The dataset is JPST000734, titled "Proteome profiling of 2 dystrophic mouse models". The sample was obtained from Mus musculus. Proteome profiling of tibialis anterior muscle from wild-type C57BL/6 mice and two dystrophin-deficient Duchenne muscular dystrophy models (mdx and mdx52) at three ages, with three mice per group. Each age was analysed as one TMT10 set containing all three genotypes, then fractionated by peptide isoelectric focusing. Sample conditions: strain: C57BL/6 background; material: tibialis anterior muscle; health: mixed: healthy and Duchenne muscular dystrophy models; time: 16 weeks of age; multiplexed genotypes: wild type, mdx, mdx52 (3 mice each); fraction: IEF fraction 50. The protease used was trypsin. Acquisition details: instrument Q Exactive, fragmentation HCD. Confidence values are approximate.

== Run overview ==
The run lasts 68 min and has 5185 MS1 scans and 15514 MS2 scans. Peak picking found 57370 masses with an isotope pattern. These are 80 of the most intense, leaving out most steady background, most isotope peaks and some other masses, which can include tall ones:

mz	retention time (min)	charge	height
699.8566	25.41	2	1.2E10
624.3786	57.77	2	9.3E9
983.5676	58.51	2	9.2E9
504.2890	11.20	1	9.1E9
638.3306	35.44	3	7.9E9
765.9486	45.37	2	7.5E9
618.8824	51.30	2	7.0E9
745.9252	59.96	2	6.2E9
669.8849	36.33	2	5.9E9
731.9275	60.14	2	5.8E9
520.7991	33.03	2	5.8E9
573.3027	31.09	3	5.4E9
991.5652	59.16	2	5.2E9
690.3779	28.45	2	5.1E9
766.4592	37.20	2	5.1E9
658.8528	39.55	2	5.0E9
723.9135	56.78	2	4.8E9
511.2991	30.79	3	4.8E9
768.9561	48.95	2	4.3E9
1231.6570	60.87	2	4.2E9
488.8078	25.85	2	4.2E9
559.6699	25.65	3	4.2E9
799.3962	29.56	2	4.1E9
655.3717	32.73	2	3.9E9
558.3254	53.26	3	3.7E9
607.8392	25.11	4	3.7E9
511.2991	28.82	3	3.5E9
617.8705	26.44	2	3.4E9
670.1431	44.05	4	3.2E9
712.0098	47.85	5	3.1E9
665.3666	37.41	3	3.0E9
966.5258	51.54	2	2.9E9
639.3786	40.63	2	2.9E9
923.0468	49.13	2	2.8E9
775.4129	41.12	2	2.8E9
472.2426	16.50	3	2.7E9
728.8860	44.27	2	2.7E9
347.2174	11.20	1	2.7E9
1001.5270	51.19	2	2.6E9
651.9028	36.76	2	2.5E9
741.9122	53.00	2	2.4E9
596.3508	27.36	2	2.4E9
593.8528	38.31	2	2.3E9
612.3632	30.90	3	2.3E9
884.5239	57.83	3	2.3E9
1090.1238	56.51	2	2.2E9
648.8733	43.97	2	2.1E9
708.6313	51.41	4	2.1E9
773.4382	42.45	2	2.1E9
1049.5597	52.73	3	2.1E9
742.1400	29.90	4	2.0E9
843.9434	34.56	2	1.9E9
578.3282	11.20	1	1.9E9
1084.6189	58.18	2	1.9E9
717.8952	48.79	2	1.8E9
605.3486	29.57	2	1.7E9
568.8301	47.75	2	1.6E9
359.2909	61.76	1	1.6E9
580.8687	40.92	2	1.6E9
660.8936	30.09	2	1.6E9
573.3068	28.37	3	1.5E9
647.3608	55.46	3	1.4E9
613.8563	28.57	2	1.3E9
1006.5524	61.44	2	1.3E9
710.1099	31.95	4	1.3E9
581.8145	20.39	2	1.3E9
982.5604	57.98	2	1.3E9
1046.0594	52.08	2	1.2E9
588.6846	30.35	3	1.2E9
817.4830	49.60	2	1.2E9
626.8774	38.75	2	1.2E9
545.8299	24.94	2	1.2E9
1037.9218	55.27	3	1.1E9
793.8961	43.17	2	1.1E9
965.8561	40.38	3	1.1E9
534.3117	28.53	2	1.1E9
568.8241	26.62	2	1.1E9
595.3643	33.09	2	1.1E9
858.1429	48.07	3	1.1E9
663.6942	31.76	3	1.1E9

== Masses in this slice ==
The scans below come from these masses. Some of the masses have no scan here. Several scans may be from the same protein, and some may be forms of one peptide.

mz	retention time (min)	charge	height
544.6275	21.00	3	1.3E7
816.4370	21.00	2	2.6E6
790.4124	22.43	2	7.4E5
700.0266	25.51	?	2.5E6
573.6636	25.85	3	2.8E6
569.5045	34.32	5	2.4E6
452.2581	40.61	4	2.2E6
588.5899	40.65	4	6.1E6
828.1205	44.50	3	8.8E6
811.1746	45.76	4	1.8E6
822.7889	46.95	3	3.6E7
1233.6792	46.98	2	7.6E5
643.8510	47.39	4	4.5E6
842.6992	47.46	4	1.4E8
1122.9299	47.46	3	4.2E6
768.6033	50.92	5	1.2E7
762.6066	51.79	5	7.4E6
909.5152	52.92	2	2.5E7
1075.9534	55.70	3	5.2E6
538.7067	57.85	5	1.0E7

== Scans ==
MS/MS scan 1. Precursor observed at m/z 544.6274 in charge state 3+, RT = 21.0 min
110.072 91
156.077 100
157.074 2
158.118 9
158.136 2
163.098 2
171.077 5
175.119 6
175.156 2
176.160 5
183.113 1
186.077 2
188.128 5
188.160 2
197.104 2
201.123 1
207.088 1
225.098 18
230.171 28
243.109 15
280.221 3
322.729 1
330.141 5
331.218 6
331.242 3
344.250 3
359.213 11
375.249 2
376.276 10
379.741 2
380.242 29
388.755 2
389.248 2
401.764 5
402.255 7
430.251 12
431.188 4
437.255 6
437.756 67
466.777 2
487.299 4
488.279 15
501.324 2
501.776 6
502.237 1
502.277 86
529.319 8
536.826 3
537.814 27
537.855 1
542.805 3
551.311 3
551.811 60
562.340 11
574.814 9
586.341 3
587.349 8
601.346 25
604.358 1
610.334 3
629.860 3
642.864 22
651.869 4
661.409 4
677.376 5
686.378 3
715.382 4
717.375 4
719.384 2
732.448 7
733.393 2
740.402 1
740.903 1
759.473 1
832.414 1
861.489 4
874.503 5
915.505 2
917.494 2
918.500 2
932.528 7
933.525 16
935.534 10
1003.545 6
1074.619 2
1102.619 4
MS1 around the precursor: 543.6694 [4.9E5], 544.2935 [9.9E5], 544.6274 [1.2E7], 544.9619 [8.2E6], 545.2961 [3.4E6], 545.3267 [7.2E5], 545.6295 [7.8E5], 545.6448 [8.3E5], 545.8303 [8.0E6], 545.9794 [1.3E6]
Peak labels: 110.072 [H immonium] | 156.077 [y1] | 183.113 [int VT-H2O] | 201.123 [int VT] | 225.098 [y2-H2O] | 230.171 [whole tag] | 243.109 [y2] | 322.729 [b2++] | 330.141 [y3] | 380.242 [b3++] | 431.188 [y4] | 437.756 [b4++] | 502.277 [b5++] | 542.805 [b6-H2O++] | 551.811 [b6++] | 601.346 [b7++] | 642.864 [b8-H2O++] | 651.869 [b8++] | 686.378 [b9-H2O++] | 759.473 [b3] | 874.503 [b4] | 1003.545 [b5] | 1074.619 [a6] | 1102.619 [b6]
Candidate: [TMT6plex]-K[TMT6plex]GDDEVVTSSH
How sure: 99%
Source protein: Titin (Ttn, A2ASS6)

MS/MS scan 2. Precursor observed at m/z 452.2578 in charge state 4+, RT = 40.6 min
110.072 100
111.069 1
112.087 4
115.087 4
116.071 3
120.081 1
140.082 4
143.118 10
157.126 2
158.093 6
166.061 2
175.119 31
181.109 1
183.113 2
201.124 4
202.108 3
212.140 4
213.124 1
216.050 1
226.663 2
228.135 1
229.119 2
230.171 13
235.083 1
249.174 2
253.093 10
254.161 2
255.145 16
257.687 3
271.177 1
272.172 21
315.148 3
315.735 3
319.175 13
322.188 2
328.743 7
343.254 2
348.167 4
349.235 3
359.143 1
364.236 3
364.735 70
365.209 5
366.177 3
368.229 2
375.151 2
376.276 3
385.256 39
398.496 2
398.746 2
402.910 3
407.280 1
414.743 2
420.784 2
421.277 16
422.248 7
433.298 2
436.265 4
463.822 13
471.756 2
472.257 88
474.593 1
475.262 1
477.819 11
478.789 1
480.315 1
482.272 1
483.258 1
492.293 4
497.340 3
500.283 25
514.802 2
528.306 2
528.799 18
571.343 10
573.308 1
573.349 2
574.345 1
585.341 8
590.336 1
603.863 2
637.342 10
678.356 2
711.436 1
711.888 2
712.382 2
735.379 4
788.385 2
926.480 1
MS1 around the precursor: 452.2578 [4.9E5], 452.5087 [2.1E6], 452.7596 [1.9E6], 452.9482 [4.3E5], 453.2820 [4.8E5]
Peak labels: 110.072 [H immonium] | 112.087 [R-NH3 immonium] | 158.093 [y1-NH3] | 175.119 [y1] | 201.124 [int DL-CO] | 229.119 [int DL] | 230.171 [whole tag] | 253.093 [int HD] | 254.161 [y2-H2O] | 255.145 [y2-NH3] | 272.172 [y2] | 319.175 [y5++] | 364.236 [int LIH] | 365.209 [b3++] | 366.177 [int IHD] | 368.229 [y3-NH3] | 385.256 [y3] | 414.743 [b4++] | 472.257 [b5++] | 474.593 [b9+++] | 482.272 [y4-H2O] | 483.258 [y4-NH3] | 500.283 [y4] | 528.799 [b6++] | 573.308 [b2] | 585.341 [b7++] | 637.342 [y5] | 712.382 [b3-NH3] | 926.480 [b5-NH3]
Candidate: [TMT6plex]-DK[Succinyl]RVDLIHDLPR
How sure: 90%
Source protein: Titin (Ttn, A2ASS6)

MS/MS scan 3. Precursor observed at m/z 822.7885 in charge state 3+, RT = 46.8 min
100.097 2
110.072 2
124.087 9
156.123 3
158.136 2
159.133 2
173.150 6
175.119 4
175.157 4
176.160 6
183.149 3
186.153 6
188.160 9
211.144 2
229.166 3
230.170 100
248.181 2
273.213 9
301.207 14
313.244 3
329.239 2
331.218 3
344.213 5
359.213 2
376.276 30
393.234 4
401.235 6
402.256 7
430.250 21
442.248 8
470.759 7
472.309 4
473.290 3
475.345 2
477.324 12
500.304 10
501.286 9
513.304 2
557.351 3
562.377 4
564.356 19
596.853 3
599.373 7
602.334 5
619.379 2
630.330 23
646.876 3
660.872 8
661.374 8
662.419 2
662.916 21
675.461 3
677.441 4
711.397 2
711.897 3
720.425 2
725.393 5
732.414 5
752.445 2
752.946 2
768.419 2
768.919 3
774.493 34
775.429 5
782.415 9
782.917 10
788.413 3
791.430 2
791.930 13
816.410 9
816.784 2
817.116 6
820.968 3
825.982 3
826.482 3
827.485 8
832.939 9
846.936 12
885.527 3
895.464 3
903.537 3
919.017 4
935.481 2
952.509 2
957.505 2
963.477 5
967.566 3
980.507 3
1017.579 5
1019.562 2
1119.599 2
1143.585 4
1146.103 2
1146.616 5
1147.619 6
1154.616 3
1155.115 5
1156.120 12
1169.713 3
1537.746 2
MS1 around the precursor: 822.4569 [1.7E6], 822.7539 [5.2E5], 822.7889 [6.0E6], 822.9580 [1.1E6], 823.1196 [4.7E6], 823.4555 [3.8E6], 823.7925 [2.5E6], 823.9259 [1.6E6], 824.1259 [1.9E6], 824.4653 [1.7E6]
Peak labels: 230.170 [whole tag] | 273.213 [a1] | 301.207 [b1] | 376.276 [y1] | 402.256 [a2] | 430.250 [b2] | 473.290 [a3] | 477.324 [y2] | 501.286 [b3] | 564.356 [y3] | 602.334 [a4] | 630.330 [b4] | 660.872 [b7++] | 661.374 [b7++ isotope] | 677.441 [y4] | 725.393 [b8++] | 752.445 [y9++] | 752.946 [y9++ isotope] | 774.493 [y5] | 782.415 [b9++] | 782.917 [b9++ isotope] | 788.413 [a5] | 816.410 [b5] | 816.784 [precursor-H2O+++] | 817.116 [precursor-NH3+++] | 825.982 [y10++] | 826.482 [y10++ isotope] | 846.936 [b10++] | 885.527 [y6-H2O] | 895.464 [b11++] | 903.537 [y6] | 919.017 [y11++] | 935.481 [a6] | 963.477 [b6] | 1017.579 [y7] | 1146.616 [y8] | 1147.619 [y8 isotope]
Candidate: [TMT6plex]-AEAEWFK[TMT6plex]ENEPLSTK[TMT6plex]
How sure: 99%
Source protein: Titin (Ttn, A2ASS6)

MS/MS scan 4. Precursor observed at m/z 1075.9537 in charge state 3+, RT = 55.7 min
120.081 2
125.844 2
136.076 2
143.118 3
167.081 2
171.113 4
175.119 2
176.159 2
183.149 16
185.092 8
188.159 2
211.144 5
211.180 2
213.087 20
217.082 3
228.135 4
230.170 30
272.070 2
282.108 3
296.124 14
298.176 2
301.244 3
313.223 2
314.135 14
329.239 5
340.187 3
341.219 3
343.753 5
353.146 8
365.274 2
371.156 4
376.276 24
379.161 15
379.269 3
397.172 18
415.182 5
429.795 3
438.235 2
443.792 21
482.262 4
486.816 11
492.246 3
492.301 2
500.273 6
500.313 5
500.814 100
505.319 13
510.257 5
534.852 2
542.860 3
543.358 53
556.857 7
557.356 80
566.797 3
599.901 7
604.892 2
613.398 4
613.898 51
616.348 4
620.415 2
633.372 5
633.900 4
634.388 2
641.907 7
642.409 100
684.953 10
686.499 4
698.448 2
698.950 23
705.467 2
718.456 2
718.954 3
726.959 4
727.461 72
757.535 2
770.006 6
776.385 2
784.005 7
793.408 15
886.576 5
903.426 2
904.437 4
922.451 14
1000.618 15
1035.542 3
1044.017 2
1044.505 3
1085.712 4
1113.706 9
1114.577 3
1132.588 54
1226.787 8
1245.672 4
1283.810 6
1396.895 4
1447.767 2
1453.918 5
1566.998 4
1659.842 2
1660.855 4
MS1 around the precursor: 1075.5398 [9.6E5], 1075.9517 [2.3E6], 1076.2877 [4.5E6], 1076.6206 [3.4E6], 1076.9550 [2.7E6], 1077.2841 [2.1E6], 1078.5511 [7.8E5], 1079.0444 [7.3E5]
Peak labels: 143.118 [int IG-CO] | 171.113 [int IG] | 183.149 [int LP-CO] | 185.092 [int PD-CO] | 211.144 [int LP] | 213.087 [int PD] | 217.082 [int DT] | 228.135 [int NI] | 230.170 [whole tag] | 296.124 [int PDT-H2O] | 301.244 [a1] | 314.135 [int PDT] | 329.239 [b1] | 340.187 [int PIE] | 341.219 [int NII] | 343.753 [b2++] | 376.276 [y1] | 379.269 [b3++] | 415.182 [int PDTT] | 443.792 [b4++] | 492.301 [b5-NH3++] | 500.814 [b5++] | 505.319 [y2] | 557.356 [b6++] | 566.797 [y7++] | 604.892 [b7-H2O++] | 613.898 [b7++] | 616.348 [y3-NH3] | 633.372 [y3] | 633.900 [b8-NH3++] | 642.409 [b8++] | 686.499 [b2] | 698.950 [b9++] | 718.456 [b10-H2O++] | 718.954 [b10-NH3++] | 727.461 [b10++] | 757.535 [b3] | 776.385 [y4-NH3] | 784.005 [b11++] | 793.408 [y4] | 886.576 [b4] | 904.437 [y5-H2O] | 922.451 [y5] | 1000.618 [b5] | 1035.542 [y6] | 1085.712 [a6] | 1113.706 [b6] | 1114.577 [y7-H2O] | 1132.588 [y7] | 1226.787 [b7] | 1245.672 [y8] | 1283.810 [b8] | 1396.895 [b9] | 1447.767 [y10] | 1453.918 [b10] | 1566.998 [b11] | 1659.842 [y12] | 1660.855 [y12 isotope]
Candidate: [TMT6plex]-VK[TMT6plex]AENIIGLGLPDTTIPIEC[Carbamidomethyl]QEK[TMT6plex]
How sure: 99%
Source protein: Titin (Ttn, A2ASS6)

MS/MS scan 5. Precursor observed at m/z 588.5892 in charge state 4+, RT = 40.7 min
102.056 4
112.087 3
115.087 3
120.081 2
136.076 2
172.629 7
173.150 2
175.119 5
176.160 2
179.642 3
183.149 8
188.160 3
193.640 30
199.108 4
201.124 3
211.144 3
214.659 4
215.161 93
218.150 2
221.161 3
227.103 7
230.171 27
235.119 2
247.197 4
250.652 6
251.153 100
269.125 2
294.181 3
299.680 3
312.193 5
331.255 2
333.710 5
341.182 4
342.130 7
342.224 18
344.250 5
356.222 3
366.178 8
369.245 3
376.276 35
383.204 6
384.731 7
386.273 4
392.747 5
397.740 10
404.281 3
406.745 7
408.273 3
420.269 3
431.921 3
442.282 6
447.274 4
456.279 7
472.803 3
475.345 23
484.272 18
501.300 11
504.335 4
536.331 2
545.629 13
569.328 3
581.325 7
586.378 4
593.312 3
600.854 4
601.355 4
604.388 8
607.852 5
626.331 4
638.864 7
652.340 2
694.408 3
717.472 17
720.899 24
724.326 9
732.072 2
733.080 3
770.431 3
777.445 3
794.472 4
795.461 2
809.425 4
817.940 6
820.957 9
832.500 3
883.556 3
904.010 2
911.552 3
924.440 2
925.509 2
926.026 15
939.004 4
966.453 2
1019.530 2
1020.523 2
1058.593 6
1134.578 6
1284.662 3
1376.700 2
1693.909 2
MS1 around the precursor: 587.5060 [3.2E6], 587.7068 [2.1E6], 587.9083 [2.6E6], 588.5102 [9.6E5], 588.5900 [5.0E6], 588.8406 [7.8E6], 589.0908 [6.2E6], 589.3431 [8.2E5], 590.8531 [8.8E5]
Peak labels: 102.056 [E immonium] | 112.087 [R-NH3 immonium] | 183.149 [int PI-CO] | 193.640 [b1++] | 199.108 [int PE-CO] | 201.124 [int TV] | 211.144 [int PI] | 227.103 [int PE] | 230.171 [whole tag] | 251.153 [b2++] | 294.181 [y3-NH3++] | 299.680 [b3++] | 312.193 [int PIT] | 342.130 [int PED] | 356.222 [b4++] | 376.276 [y1] | 383.204 [int PER] | 386.273 [b1] | 397.740 [b5-H2O++] | 406.745 [b5++] | 431.921 [b9+++] | 447.274 [b6-H2O++] | 456.279 [b6++] | 475.345 [y2] | 484.272 [b2-NH3] | 501.300 [b2] | 545.629 [b12+++] | 569.328 [b8++] | 581.325 [b3-NH3] | 586.378 [y3-H2O] | 604.388 [y3] | 607.852 [y8++] | 638.864 [b9-NH3++] | 694.408 [b4-NH3] | 717.472 [y4] | 720.899 [y10++] | 724.326 [int PERPED] | 770.431 [y11++] | 794.472 [b5-H2O] | 795.461 [b5-NH3] | 809.425 [b12-NH3++] | 817.940 [b12++] | 820.957 [y12++] | 832.500 [y5] | 883.556 [a6] | 911.552 [b6] | 926.026 [y14++] | 939.004 [b14++] | 1058.593 [y7]
Candidate: [TMT6plex]-RDPITVPERPEDLEVK[TMT6plex]
How sure: 99%
Source protein: Titin (Ttn, A2ASS6)

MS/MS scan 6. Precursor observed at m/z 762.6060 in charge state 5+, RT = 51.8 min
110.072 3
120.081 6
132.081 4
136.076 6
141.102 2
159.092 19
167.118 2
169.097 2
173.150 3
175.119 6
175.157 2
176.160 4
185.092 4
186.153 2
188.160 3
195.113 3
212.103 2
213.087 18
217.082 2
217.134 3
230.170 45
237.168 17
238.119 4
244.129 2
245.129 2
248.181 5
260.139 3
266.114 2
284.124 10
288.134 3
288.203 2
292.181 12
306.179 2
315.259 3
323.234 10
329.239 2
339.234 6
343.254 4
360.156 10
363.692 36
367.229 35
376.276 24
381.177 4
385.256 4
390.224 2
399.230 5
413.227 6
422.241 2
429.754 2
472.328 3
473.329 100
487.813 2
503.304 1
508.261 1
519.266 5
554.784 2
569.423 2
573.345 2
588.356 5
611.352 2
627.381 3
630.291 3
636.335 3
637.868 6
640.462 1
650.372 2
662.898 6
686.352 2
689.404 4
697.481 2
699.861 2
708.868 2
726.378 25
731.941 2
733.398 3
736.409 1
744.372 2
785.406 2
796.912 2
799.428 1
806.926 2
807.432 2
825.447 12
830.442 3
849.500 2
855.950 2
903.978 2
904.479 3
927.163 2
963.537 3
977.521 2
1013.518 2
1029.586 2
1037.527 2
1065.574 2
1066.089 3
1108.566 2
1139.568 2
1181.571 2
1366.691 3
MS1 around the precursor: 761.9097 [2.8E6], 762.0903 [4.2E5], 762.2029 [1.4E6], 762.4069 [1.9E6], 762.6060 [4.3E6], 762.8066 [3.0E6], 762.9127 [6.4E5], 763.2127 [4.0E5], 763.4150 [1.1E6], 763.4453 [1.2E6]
Peak labels: 110.072 [H immonium] | 120.081 [F immonium] | 141.102 [int AP-CO] | 159.092 [W immonium] | 167.118 [int PP-CO] | 169.097 [int AP] | 185.092 [int PD-CO] | 195.113 [int PP] | 212.103 [int PN] | 213.087 [int PD] | 217.082 [int TD] | 217.134 [int PF-CO] | 230.170 [whole tag] | 237.168 [y2++] | 245.129 [int PF] | 260.139 [int TW-CO] | 284.124 [int PDA] | 288.134 [int TW] | 306.179 [b3++] | 339.234 [a1] | 360.156 [int PFD] | 363.692 [b4++] | 367.229 [b1] | 376.276 [y1] | 381.177 [int PDAP] | 413.227 [b5++] | 422.241 [int PPNI] | 473.329 [y2] | 508.261 [int DVRH] | 519.266 [b7++] | 554.784 [b8++] | 588.356 [y3] | 611.352 [b3] | 636.335 [int PPNIVD] | 689.404 [y4] | 726.378 [b4] | 796.912 [b13-H2O++] | 807.432 [b5-H2O] | 825.447 [b5] | 1037.527 [b7] | 1108.566 [b8]
Candidate: [TMT6plex]-HPFDVPDAPPPPNIVDVRHDSVSLTWTDPK[TMT6plex] picked at isotope +2
How sure: 85%
Source protein: Titin (Ttn, A2ASS6)

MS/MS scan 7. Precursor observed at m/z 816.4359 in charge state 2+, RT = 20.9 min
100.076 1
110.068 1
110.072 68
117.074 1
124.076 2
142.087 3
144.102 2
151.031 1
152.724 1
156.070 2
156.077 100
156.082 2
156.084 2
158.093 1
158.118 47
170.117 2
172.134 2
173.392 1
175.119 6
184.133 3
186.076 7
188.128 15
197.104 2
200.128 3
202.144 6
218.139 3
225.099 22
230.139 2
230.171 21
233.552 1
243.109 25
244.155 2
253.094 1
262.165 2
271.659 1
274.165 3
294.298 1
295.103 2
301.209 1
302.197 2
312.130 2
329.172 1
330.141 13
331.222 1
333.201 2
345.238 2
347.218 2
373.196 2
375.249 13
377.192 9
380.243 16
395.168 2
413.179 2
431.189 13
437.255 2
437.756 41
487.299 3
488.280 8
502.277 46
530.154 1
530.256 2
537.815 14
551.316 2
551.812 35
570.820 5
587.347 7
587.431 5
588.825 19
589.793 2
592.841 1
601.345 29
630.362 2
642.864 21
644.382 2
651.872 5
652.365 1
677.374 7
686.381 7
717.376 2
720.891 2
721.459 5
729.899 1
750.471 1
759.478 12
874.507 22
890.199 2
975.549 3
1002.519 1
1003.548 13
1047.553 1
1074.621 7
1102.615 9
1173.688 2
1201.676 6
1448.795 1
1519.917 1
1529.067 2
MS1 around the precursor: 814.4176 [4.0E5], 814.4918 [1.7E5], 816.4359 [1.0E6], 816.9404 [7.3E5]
The same neutral mass as scan 1, in a different charge state and at about the same time. Shared peaks include that scan's b6, b6++, b7++, b8++, y1, y2, y3 and y4.
Peak labels: 110.072 [H immonium] | 156.077 [y1] | 225.099 [y2-H2O] | 230.171 [whole tag] | 243.109 [y2] | 312.130 [y3-H2O] | 330.141 [y3] | 413.179 [y4-H2O] | 431.189 [y4] | 502.277 [b5++] | 530.256 [y5] | 551.812 [b6++] | 587.431 [b1] | 601.345 [b7++] | 642.864 [b8-H2O++] | 651.872 [b8++] | 686.381 [b9-H2O++] | 729.899 [b10-H2O++] | 759.478 [b3] | 874.507 [b4] | 975.549 [a5] | 1003.548 [b5] | 1074.621 [a6] | 1102.615 [b6] | 1173.688 [a7] | 1201.676 [b7]
Candidate: [TMT6plex]-K[TMT6plex]GDDEVVTSSH
How sure: 99%
Source protein: Titin (Ttn, A2ASS6)

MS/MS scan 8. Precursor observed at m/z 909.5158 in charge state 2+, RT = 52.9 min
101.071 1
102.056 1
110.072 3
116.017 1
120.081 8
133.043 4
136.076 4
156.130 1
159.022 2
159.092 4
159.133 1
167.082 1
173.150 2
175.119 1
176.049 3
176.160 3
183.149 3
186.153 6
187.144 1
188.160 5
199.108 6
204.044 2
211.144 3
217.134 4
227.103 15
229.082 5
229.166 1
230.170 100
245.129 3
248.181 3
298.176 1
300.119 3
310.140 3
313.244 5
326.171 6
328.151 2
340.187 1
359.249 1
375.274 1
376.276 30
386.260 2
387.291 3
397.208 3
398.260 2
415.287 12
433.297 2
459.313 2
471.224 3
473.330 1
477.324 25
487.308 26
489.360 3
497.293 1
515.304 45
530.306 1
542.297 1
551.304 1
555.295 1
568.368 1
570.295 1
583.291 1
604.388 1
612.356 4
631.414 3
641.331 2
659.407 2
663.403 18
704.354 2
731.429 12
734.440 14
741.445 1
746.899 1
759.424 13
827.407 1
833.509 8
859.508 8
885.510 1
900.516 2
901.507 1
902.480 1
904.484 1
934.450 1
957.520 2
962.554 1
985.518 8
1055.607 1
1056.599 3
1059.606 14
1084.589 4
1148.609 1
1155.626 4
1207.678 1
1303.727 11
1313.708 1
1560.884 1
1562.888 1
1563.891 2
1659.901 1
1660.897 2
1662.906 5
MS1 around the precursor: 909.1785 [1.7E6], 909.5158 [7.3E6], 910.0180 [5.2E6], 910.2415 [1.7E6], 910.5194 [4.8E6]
Peak labels: 102.056 [E immonium] | 120.081 [F immonium] | 159.092 [W immonium] | 199.108 [int PE-CO] | 217.134 [int PF-CO] | 227.103 [int PE] | 230.170 [whole tag] | 245.129 [int PF] | 298.176 [int K[Succinyl]P-CO] | 326.171 [int K[Succinyl]P] | 359.249 [y1-NH3] | 376.276 [y1] | 397.208 [int PEVA] | 459.313 [y2-H2O] | 471.224 [int PFPE] | 477.324 [y2] | 487.308 [a2] | 497.293 [b2-H2O] | 515.304 [b2] | 530.306 [y7++] | 570.295 [int K[Succinyl]PFP] | 583.291 [int PEVAW] | 612.356 [b3] | 641.331 [int PFPEVA] | 663.403 [y3] | 731.429 [a4] | 734.440 [y4] | 759.424 [b4] | 833.509 [y5] | 900.516 [precursor-H2O++] | 957.520 [a6] | 962.554 [y6] | 985.518 [b6] | 1056.599 [a7] | 1059.606 [y7] | 1084.589 [b7] | 1155.626 [b8] | 1303.727 [y9]
Candidate: [TMT6plex]-GK[Succinyl]PFPEVAWTK[TMT6plex]
How sure: 90%
Source protein: Titin (Ttn, A2ASS6)

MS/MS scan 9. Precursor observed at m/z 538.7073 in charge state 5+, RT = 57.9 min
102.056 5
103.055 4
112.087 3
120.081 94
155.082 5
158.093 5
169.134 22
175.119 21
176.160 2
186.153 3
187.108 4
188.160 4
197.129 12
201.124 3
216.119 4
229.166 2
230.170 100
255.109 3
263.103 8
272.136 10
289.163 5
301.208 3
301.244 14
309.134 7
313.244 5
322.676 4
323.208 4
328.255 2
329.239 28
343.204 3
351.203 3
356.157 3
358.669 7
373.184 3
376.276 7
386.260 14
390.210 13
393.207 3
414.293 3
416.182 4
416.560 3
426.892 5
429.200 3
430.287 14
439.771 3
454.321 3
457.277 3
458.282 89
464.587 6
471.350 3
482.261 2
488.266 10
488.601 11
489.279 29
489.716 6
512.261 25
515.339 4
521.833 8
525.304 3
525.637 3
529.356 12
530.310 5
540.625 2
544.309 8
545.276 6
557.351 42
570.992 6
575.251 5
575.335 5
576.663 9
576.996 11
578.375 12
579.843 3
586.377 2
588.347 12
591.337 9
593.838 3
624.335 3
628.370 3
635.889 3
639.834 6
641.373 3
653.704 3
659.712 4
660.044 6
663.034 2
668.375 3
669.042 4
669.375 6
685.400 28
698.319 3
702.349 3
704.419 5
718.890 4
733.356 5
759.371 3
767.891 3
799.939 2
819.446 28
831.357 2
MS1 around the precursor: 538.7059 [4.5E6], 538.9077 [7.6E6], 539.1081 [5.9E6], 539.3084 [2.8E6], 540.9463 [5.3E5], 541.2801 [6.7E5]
Peak labels: 102.056 [E immonium] | 112.087 [R-NH3 immonium] | 120.081 [F immonium] | 155.082 [int PG] | 158.093 [y1-NH3] | 169.134 [int VP-CO] | 175.119 [y1] | 197.129 [int VP] | 201.124 [int VT] | 230.170 [whole tag] | 263.103 [int FD] | 272.136 [y2-NH3] | 289.163 [y2] | 301.244 [a1] | 329.239 [b1] | 343.204 [y6++] | 351.203 [int VPGP] | 373.184 [y3-NH3] | 390.210 [y3] | 430.287 [a2] | 458.282 [b2] | 471.350 [int LK[TMT6plex]] | 489.279 [y4] | 521.833 [y7++] | 529.356 [a3] | 557.351 [b3] | 578.375 [y8++] | 588.347 [y5] | 591.337 [y14+++] | 668.375 [y6-NH3] | 685.400 [y6] | 704.419 [b4] | 819.446 [b5]
Candidate: [TMT6plex]-VEVFDVPGPVLDLK[TMT6plex]PVVTNR + a calcium ion in place of two protons (+37.947 Da) (site open)
How sure: 90%
Source protein: Titin (Ttn, A2ASS6)

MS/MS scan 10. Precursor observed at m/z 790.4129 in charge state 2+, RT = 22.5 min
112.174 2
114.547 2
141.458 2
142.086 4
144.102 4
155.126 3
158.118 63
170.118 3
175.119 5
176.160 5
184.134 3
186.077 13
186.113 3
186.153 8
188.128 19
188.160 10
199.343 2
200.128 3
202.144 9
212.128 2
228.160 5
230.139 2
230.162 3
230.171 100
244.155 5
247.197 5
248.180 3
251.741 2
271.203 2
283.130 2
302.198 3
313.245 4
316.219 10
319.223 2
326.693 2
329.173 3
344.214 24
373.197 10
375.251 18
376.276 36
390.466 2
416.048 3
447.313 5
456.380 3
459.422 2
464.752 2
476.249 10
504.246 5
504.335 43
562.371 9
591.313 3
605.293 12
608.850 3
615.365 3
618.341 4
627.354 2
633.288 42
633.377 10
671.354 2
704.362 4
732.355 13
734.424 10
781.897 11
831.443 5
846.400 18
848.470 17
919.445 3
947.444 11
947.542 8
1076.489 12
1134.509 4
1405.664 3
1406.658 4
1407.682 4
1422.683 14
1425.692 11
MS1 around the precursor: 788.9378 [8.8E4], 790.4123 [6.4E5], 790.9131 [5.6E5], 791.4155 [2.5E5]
Peak labels: 230.171 [whole tag] | 316.219 [a1] | 344.214 [b1] | 376.276 [y1] | 447.313 [y2] | 476.249 [a2] | 504.246 [b2] | 504.335 [y3] | 605.293 [a3] | 615.365 [y4-H2O] | 633.288 [b3] | 633.377 [y4] | 704.362 [a4] | 732.355 [b4] | 734.424 [y5] | 781.897 [precursor-NH3++] | 831.443 [y6-NH3] | 846.400 [b5] | 848.470 [y6] | 919.445 [a6] | 947.444 [b6] | 947.542 [y7] | 1076.489 [b7]
Candidate: [TMT6plex]-NC[Carbamidomethyl]EVNTEGAK[TMT6plex]
How sure: 99%
Source protein: Titin (Ttn, A2ASS6)

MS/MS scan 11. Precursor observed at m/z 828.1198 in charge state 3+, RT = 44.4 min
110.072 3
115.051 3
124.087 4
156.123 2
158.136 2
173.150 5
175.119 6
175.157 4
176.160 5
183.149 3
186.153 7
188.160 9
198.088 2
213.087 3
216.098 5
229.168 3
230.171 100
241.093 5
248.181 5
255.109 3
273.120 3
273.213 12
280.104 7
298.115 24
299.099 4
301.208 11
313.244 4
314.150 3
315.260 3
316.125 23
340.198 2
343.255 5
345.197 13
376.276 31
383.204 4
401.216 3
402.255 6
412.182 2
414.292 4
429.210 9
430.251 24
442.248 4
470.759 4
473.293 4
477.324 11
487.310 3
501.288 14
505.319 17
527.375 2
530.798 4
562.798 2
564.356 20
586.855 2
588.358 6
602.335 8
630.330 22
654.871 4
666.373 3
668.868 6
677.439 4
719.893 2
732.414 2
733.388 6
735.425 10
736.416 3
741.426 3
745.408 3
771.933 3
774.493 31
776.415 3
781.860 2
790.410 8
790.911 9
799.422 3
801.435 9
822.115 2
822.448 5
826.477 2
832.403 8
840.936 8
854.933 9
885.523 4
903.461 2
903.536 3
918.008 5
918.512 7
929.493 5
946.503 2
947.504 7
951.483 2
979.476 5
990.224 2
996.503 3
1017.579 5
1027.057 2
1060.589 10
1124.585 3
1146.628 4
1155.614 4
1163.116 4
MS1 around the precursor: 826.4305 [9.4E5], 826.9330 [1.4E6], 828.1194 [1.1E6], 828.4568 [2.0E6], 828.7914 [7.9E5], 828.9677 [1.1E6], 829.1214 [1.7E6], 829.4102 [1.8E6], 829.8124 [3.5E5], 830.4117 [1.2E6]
Against scan 3, this peptide measures about 15.99 Da heavier. Shared peaks include that scan's y1, y2, y3, y4, y5, y6, y7 and y8. Shifted by that mass, divided by the ion's charge: that scan's b5 to 832.403, b6 to 979.476, b7++ to 668.868, b8++ to 733.388, b9++ to 790.410.
Peak labels: 230.171 [whole tag] | 273.213 [a1] | 301.208 [b1] | 376.276 [y1] | 402.255 [a2] | 430.251 [b2] | 473.293 [a3] | 477.324 [y2] | 501.288 [b3] | 564.356 [y3] | 602.335 [a4] | 630.330 [b4] | 668.868 [b7++] | 677.439 [y4] | 733.388 [b8++] | 774.493 [y5] | 790.410 [b9++] | 790.911 [b9++ isotope] | 822.115 [precursor-H2O+++] | 822.448 [precursor-NH3+++] | 832.403 [b5] | 854.933 [b10++] | 885.523 [y6-H2O] | 903.461 [b11++] | 903.536 [y6] | 918.008 [y11-H2O++] | 918.512 [y11-H2O++ isotope] | 951.483 [b12-NH3++] | 979.476 [b6] | 1017.579 [y7] | 1027.057 [y13++] | 1146.628 [y8]
Candidate: [TMT6plex]-AEAEW[Oxidation]FK[TMT6plex]ENEPLSTK[TMT6plex]
How sure: 90%
Source protein: Titin (Ttn, A2ASS6)

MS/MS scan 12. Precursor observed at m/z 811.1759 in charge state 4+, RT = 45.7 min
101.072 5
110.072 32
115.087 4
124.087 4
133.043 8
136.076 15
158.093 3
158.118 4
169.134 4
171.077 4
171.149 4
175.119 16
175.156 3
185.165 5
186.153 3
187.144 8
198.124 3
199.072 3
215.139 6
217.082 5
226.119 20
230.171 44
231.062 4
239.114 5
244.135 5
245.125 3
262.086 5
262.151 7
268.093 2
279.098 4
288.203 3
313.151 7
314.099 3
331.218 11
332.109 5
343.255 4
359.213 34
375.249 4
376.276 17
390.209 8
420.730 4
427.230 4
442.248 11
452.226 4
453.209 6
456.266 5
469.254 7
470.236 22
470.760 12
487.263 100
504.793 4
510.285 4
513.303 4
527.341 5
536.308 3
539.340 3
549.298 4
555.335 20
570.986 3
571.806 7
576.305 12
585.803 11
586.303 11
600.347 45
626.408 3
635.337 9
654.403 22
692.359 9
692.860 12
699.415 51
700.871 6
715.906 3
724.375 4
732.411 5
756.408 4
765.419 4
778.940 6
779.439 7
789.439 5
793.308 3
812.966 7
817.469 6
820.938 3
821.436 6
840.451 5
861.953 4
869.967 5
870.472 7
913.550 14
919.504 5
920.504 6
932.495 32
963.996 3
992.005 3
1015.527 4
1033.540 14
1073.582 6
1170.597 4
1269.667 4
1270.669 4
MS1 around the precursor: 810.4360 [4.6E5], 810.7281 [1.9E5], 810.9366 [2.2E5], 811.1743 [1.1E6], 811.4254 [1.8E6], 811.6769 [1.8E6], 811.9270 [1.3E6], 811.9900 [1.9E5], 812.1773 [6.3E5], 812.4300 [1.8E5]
Peak labels: 101.072 [Q immonium] | 110.072 [H immonium] | 133.043 [C(cam) immonium] | 136.076 [Y immonium] | 158.093 [y1-NH3] | 175.119 [y1] | 230.171 [whole tag] | 244.135 [y4++] | 245.125 [y2-NH3] | 262.151 [y2] | 313.151 [int PQS] | 314.099 [int DDT-H2O] | 332.109 [int DDT] | 390.209 [y3] | 452.226 [int THVN] | 453.209 [int DTHV] | 469.254 [y4-H2O] | 470.236 [y4-NH3] | 487.263 [y4] | 600.347 [y5] | 699.415 [y6] | 756.408 [b11++] | 869.967 [b13++] | 870.472 [b13++ isotope] | 913.550 [y8] | 919.504 [b14++] | 1073.582 [y9]
Candidate: EPVVYDTHVNK[TMT6plex]QVVDDTC[Carbamidomethyl]TLVIPQSR
How sure: 90%
Source protein: Titin (Ttn, A2ASS6)

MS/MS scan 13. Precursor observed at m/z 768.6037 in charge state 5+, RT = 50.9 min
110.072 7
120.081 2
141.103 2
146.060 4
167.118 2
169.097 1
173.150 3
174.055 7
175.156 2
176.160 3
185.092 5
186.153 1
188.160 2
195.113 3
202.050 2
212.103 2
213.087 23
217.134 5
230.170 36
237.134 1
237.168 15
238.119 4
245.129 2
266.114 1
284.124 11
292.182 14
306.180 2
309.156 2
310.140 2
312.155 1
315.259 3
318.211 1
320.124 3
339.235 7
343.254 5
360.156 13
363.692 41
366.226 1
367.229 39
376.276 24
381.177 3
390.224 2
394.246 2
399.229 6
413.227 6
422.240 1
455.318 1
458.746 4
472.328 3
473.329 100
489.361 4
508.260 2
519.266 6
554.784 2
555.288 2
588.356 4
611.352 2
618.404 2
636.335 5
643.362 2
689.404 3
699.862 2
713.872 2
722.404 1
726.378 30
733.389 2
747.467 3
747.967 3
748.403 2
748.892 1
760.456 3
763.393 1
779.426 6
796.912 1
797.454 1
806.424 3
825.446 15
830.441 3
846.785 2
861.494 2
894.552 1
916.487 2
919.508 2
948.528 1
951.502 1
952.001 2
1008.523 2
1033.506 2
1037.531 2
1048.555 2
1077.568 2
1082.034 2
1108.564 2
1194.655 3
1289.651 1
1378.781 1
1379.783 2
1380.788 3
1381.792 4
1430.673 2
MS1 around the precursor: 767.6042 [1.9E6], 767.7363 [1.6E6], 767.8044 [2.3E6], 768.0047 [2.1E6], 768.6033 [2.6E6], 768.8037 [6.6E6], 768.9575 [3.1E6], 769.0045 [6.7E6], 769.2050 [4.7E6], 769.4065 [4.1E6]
Peak labels: 110.072 [H immonium] | 120.081 [F immonium] | 141.103 [int AP-CO] | 167.118 [int PP-CO] | 169.097 [int AP] | 185.092 [int PD-CO] | 195.113 [int PP] | 212.103 [int PN] | 213.087 [int PD] | 217.134 [int PF-CO] | 230.170 [whole tag] | 237.168 [y2++] | 245.129 [int PF] | 284.124 [int PDA] | 306.180 [b3++] | 309.156 [int PPN] | 312.155 [int DVP] | 320.124 [int TW[Dioxidation]] | 339.235 [a1] | 360.156 [int PFD] | 363.692 [b4++] | 367.229 [b1] | 376.276 [y1] | 381.177 [int PDAP] | 413.227 [b5++] | 422.240 [int PPNI] | 455.318 [y2-H2O] | 473.329 [y2] | 508.260 [int DVRH] | 519.266 [b7++] | 554.784 [b8++] | 555.288 [b8++ isotope] | 588.356 [y3] | 611.352 [b3] | 636.335 [int PPNIVD] | 689.404 [y4] | 726.378 [b4] | 748.892 [b12++] | 796.912 [b13-H2O++] | 797.454 [a5] | 825.446 [b5] | 951.502 [y14++] | 952.001 [y14++ isotope] | 1008.523 [y6] | 1037.531 [b7] | 1108.564 [b8]
Candidate: [TMT6plex]-HPFDVPDAPPPPNIVDVRHDSVSLTW[Dioxidation]TDPK[TMT6plex]
How sure: 40%
Source protein: Titin (Ttn, A2ASS6), if the peptide is right

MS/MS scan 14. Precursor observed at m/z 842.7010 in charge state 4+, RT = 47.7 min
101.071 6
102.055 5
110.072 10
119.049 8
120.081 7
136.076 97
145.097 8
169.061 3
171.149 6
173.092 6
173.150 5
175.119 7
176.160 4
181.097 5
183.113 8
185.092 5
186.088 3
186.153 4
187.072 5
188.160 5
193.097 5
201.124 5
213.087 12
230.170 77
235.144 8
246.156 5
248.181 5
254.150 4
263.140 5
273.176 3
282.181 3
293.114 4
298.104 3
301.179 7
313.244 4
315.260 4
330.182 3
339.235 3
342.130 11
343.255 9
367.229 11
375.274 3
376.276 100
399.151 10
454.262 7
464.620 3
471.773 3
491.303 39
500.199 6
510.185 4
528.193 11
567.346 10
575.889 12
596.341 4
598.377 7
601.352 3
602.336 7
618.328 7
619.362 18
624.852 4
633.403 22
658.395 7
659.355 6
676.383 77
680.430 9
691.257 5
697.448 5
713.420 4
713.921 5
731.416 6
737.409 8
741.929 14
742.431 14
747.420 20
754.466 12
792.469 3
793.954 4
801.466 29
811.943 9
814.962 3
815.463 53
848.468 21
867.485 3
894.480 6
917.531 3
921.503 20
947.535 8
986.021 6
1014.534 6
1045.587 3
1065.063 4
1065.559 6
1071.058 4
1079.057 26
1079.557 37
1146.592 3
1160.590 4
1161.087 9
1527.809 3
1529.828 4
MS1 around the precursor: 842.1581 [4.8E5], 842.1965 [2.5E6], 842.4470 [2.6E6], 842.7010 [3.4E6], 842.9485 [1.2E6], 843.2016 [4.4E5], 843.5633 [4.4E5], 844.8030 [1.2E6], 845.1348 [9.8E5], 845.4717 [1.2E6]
Peak labels: 101.071 [Q immonium] | 102.055 [E immonium] | 110.072 [H immonium] | 120.081 [F immonium] | 136.076 [Y immonium] | 145.097 [int TA-CO] | 169.061 [int EG-H2O] | 173.092 [int TA] | 183.113 [int SL-H2O] | 185.092 [int PD-CO] | 186.088 [int GQ] | 187.072 [int EG] | 201.124 [int SL] | 213.087 [int PD] | 230.170 [whole tag] | 235.144 [int YV-CO] | 246.156 [y2++] | 263.140 [int YV] | 293.114 [int EY] | 301.179 [y3-H2O++] | 330.182 [y4-NH3++] | 339.235 [a1] | 342.130 [int PDE] | 367.229 [b1] | 376.276 [y1] | 399.151 [int PDEG] | 454.262 [b2] | 491.303 [y2] | 528.193 [int PDEGE] | 567.346 [b3] | 575.889 [b6++] | 601.352 [y3-H2O] | 602.336 [y3-NH3] | 619.362 [y3] | 633.403 [b7++] | 659.355 [y4-NH3] | 676.383 [y4] | 680.430 [b4] | 691.257 [int PDEGEY] | 713.420 [b8++] | 713.921 [b8++ isotope] | 741.929 [b9++] | 742.431 [b9++ isotope] | 747.420 [y5] | 815.463 [b10++] | 848.468 [y6] | 921.503 [b12++] | 947.535 [y7] | 986.021 [b13++] | 1014.534 [b14++] | 1079.057 [b15++] | 1079.557 [b15++ isotope] | 1160.590 [b16++] | 1161.087 [b16++ isotope]
Candidate: [TMT6plex]-HSLIIK[TMT6plex]DC[Carbamidomethyl]GFPDEGEYVVTAGQDK[TMT6plex] picked at isotope +2
How sure: 99%
Source protein: Titin (Ttn, A2ASS6)

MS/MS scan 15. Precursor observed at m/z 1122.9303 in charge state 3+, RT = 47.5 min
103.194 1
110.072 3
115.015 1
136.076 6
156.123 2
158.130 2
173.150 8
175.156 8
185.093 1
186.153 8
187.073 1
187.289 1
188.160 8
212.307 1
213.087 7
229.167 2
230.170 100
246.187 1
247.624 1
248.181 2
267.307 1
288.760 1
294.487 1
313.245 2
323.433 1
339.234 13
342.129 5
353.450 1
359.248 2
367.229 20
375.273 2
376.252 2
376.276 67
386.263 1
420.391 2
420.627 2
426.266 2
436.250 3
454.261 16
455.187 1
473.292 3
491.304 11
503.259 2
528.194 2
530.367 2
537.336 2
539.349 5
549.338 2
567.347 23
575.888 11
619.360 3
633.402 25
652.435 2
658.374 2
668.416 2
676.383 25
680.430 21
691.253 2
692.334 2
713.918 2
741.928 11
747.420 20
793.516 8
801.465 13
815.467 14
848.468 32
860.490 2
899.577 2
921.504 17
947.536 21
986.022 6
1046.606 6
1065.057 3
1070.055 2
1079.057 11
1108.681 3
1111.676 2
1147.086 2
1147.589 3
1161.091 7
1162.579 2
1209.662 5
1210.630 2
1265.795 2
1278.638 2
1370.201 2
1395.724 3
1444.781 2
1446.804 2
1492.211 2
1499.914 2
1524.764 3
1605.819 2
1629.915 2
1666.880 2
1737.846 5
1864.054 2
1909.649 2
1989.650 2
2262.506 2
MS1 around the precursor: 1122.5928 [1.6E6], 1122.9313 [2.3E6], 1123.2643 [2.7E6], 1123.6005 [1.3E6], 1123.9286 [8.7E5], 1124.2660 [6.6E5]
Peak labels: 110.072 [H immonium] | 136.076 [Y immonium] | 185.093 [int PD-CO] | 187.073 [int EG] | 213.087 [int PD] | 230.170 [whole tag] | 339.234 [a1] | 342.129 [int PDE] | 359.248 [y1-NH3] | 367.229 [b1] | 376.276 [y1] | 426.266 [a2] | 436.250 [b2-H2O] | 454.261 [b2] | 473.292 [y2-H2O] | 491.304 [y2] | 528.194 [int PDEGE] | 539.349 [a3] | 549.338 [b3-H2O] | 567.347 [b3] | 575.888 [b6++] | 619.360 [y3] | 633.402 [b7++] | 652.435 [a4] | 658.374 [y4-H2O] | 676.383 [y4] | 680.430 [b4] | 691.253 [int PDEGEY] | 741.928 [b9++] | 747.420 [y5] | 793.516 [b5] | 815.467 [b10++] | 848.468 [y6] | 921.504 [b12++] | 947.536 [y7] | 986.022 [b13++] | 1046.606 [y8] | 1070.055 [b15-H2O++] | 1079.057 [b15++] | 1209.662 [y9] | 1265.795 [b7] | 1395.724 [y11] | 1524.764 [y12] | 1629.915 [b10]
Candidate: [TMT6plex]-HSLIIK[TMT6plex]DC[Carbamidomethyl]GFPDEGEYVVTAGQDK[TMT6plex] picked at isotope +1
How sure: 99%
Source protein: Titin (Ttn, A2ASS6)

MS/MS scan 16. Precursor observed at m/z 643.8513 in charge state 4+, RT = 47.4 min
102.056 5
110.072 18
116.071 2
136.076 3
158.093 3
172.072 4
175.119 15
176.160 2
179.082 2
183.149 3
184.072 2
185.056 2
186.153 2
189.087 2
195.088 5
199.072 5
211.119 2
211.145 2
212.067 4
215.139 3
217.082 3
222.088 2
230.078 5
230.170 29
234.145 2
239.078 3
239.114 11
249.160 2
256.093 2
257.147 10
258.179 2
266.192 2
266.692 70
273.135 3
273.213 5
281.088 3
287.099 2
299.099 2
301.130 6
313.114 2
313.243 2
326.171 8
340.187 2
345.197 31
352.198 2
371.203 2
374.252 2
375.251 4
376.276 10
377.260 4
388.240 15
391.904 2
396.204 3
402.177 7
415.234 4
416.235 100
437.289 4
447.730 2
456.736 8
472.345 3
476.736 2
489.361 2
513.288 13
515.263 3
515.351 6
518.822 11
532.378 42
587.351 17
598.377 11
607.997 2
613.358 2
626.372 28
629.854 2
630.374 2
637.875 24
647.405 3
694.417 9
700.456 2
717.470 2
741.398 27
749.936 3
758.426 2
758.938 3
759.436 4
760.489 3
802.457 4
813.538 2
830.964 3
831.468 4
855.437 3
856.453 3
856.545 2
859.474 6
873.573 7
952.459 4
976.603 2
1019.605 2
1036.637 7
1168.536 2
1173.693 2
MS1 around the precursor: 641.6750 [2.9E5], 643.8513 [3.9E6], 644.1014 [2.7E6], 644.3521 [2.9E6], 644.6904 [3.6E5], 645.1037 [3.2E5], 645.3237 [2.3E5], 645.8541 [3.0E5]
Peak labels: 102.056 [E immonium] | 110.072 [H immonium] | 136.076 [Y immonium] | 158.093 [y1-NH3] | 172.072 [int NG] | 175.119 [y1] | 183.149 [int PL-CO] | 189.087 [int SE-CO] | 199.072 [int SE-H2O] | 211.119 [int TH-CO] | 211.145 [int PL] | 215.139 [int IT] | 217.082 [int SE] | 230.078 [int DN] | 230.170 [whole tag] | 239.114 [int TH] | 258.179 [y2-NH3++] | 266.692 [y2++] | 273.135 [int HY-CO] | 287.099 [int DNG] | 301.130 [int HY] | 326.171 [int PLD] | 345.197 [b1] | 352.198 [int ITH] | 388.240 [a2] | 391.904 [y7+++] | 402.177 [int THY] | 416.235 [b2] | 437.289 [y5++] | 513.288 [b3] | 515.263 [int ITHY] | 515.351 [y2-NH3] | 518.822 [y6++] | 532.378 [y2] | 587.351 [y7++] | 598.377 [a4] | 626.372 [b4] | 630.374 [y3-NH3] | 637.875 [y8++] | 647.405 [y3] | 694.417 [y9++] | 741.398 [b5] | 749.936 [y10-H2O++] | 758.938 [y10++] | 759.436 [y10++ isotope] | 760.489 [y4] | 802.457 [y11++] | 830.964 [y12++] | 831.468 [y12++ isotope] | 855.437 [b6] | 856.545 [y5-NH3] | 859.474 [y13++] | 873.573 [y5] | 952.459 [b8-NH3] | 1019.605 [y6-NH3] | 1036.637 [y6] | 1168.536 [b10-NH3] | 1173.693 [y7]
Candidate: [TMT6plex]-DAPLDNGGSEITHYIIDK[TMT6plex]R
How sure: 99%
Source protein: Titin (Ttn, A2ASS6)

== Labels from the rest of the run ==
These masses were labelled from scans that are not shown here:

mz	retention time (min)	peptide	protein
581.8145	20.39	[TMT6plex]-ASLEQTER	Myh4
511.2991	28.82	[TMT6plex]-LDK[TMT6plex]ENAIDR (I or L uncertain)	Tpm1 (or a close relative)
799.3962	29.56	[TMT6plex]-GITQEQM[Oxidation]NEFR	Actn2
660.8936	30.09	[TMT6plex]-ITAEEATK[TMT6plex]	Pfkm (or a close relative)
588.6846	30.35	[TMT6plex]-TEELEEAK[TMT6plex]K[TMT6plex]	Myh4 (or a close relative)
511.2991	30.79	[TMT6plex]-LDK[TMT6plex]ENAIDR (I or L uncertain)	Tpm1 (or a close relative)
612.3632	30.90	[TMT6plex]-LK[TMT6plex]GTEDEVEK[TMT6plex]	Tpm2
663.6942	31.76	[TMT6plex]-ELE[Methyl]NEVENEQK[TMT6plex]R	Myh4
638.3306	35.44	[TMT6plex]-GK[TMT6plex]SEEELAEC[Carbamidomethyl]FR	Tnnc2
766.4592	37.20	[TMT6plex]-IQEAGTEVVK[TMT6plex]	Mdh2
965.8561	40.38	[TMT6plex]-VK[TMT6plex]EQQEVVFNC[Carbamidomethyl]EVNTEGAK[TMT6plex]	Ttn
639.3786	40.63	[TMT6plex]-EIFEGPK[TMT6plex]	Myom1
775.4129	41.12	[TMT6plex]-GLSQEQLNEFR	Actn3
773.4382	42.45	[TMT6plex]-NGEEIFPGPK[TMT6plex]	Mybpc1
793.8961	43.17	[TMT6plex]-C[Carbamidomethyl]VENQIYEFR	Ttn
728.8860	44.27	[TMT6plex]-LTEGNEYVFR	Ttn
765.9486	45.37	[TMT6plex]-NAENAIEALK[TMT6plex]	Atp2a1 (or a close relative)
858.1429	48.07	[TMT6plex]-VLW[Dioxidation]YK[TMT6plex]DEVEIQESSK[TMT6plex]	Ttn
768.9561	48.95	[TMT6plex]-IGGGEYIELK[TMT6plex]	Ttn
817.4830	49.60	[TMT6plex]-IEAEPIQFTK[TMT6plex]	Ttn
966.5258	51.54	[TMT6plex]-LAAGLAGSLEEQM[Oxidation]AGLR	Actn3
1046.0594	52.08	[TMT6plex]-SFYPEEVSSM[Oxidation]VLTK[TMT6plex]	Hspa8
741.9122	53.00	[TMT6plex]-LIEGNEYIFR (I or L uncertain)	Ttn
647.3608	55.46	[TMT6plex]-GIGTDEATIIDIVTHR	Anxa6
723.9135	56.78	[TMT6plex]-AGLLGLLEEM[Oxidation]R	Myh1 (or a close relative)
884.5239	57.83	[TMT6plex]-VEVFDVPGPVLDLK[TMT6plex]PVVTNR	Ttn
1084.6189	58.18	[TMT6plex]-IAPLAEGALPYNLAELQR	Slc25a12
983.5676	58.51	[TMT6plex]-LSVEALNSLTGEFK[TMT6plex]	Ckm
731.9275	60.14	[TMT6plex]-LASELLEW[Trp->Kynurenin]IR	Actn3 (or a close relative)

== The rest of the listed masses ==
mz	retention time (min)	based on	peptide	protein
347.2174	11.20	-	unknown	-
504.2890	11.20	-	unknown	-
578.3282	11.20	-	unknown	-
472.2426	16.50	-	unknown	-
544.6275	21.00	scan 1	[TMT6plex]-K[TMT6plex]GDDEVVTSSH	Ttn
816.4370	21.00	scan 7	[TMT6plex]-K[TMT6plex]GDDEVVTSSH	Ttn
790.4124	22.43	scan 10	[TMT6plex]-NC[Carbamidomethyl]EVNTEGAK[TMT6plex]	Ttn
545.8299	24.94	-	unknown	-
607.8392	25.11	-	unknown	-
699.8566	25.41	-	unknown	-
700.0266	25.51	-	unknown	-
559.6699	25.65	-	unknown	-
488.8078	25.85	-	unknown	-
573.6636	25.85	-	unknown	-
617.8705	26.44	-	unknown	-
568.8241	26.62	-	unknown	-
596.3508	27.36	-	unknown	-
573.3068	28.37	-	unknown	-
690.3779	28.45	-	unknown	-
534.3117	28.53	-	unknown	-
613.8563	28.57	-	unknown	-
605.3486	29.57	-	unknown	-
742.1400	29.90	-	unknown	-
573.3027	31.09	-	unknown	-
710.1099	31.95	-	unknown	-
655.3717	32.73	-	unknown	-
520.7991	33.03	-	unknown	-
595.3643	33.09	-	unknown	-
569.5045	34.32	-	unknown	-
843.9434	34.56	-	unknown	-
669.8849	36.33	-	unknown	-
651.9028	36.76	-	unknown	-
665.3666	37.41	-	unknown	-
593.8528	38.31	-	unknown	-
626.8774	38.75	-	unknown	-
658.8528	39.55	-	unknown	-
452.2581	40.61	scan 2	[TMT6plex]-DK[Succinyl]RVDLIHDLPR	Ttn
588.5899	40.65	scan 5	[TMT6plex]-RDPITVPERPEDLEVK[TMT6plex]	Ttn
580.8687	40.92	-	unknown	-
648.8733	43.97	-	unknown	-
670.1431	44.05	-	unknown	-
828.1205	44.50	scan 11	[TMT6plex]-AEAEW[Oxidation]FK[TMT6plex]ENEPLSTK[TMT6plex]	Ttn
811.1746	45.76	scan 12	EPVVYDTHVNK[TMT6plex]QVVDDTC[Carbamidomethyl]TLVIPQSR	Ttn
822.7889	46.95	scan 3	[TMT6plex]-AEAEWFK[TMT6plex]ENEPLSTK[TMT6plex]	Ttn
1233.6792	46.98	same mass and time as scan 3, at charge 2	[TMT6plex]-AEAEWFK[TMT6plex]ENEPLSTK[TMT6plex]	Ttn
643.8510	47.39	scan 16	[TMT6plex]-DAPLDNGGSEITHYIIDK[TMT6plex]R	Ttn
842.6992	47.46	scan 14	[TMT6plex]-HSLIIK[TMT6plex]DC[Carbamidomethyl]GFPDEGEYVVTAGQDK[TMT6plex] picked at isotope +2	Ttn
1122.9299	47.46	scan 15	[TMT6plex]-HSLIIK[TMT6plex]DC[Carbamidomethyl]GFPDEGEYVVTAGQDK[TMT6plex] picked at isotope +1	Ttn
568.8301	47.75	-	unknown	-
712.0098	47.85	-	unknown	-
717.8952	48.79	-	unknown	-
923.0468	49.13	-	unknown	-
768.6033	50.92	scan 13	[TMT6plex]-HPFDVPDAPPPPNIVDVRHDSVSLTW[Dioxidation]TDPK[TMT6plex] (only a guess)	Ttn, if the peptide is right
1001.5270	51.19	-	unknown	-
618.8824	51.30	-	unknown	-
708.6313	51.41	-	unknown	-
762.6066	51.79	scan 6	[TMT6plex]-HPFDVPDAPPPPNIVDVRHDSVSLTWTDPK[TMT6plex] picked at isotope +2	Ttn
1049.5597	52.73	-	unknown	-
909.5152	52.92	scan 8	[TMT6plex]-GK[Succinyl]PFPEVAWTK[TMT6plex]	Ttn
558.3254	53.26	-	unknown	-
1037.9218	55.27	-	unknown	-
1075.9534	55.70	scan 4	[TMT6plex]-VK[TMT6plex]AENIIGLGLPDTTIPIEC[Carbamidomethyl]QEK[TMT6plex]	Ttn
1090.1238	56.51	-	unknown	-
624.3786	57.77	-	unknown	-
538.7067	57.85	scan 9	[TMT6plex]-VEVFDVPGPVLDLK[TMT6plex]PVVTNR with a calcium ion in place of two protons (+37.947 Da); the site is not settled	Ttn
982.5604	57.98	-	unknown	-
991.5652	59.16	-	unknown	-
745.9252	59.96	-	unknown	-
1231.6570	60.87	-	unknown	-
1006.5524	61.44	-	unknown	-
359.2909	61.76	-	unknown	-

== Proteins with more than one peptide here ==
- Scans 1, 2, 3, 4, 5, 6, 7, 8, 9, 10, 11, 12, 14, 15 and 16: 12 peptides of Titin (Ttn, A2ASS6). These scans cover residues 14449-14458, 14577-14600, 14818-14832, 16980-16999, 17308-17326, 17951-17976, 18500-18515, 19271-19293, 19741-19752, 20016-20026, 20723-20733 and 21960-21989 of its 35213 residues. Scan 13 may belong here too.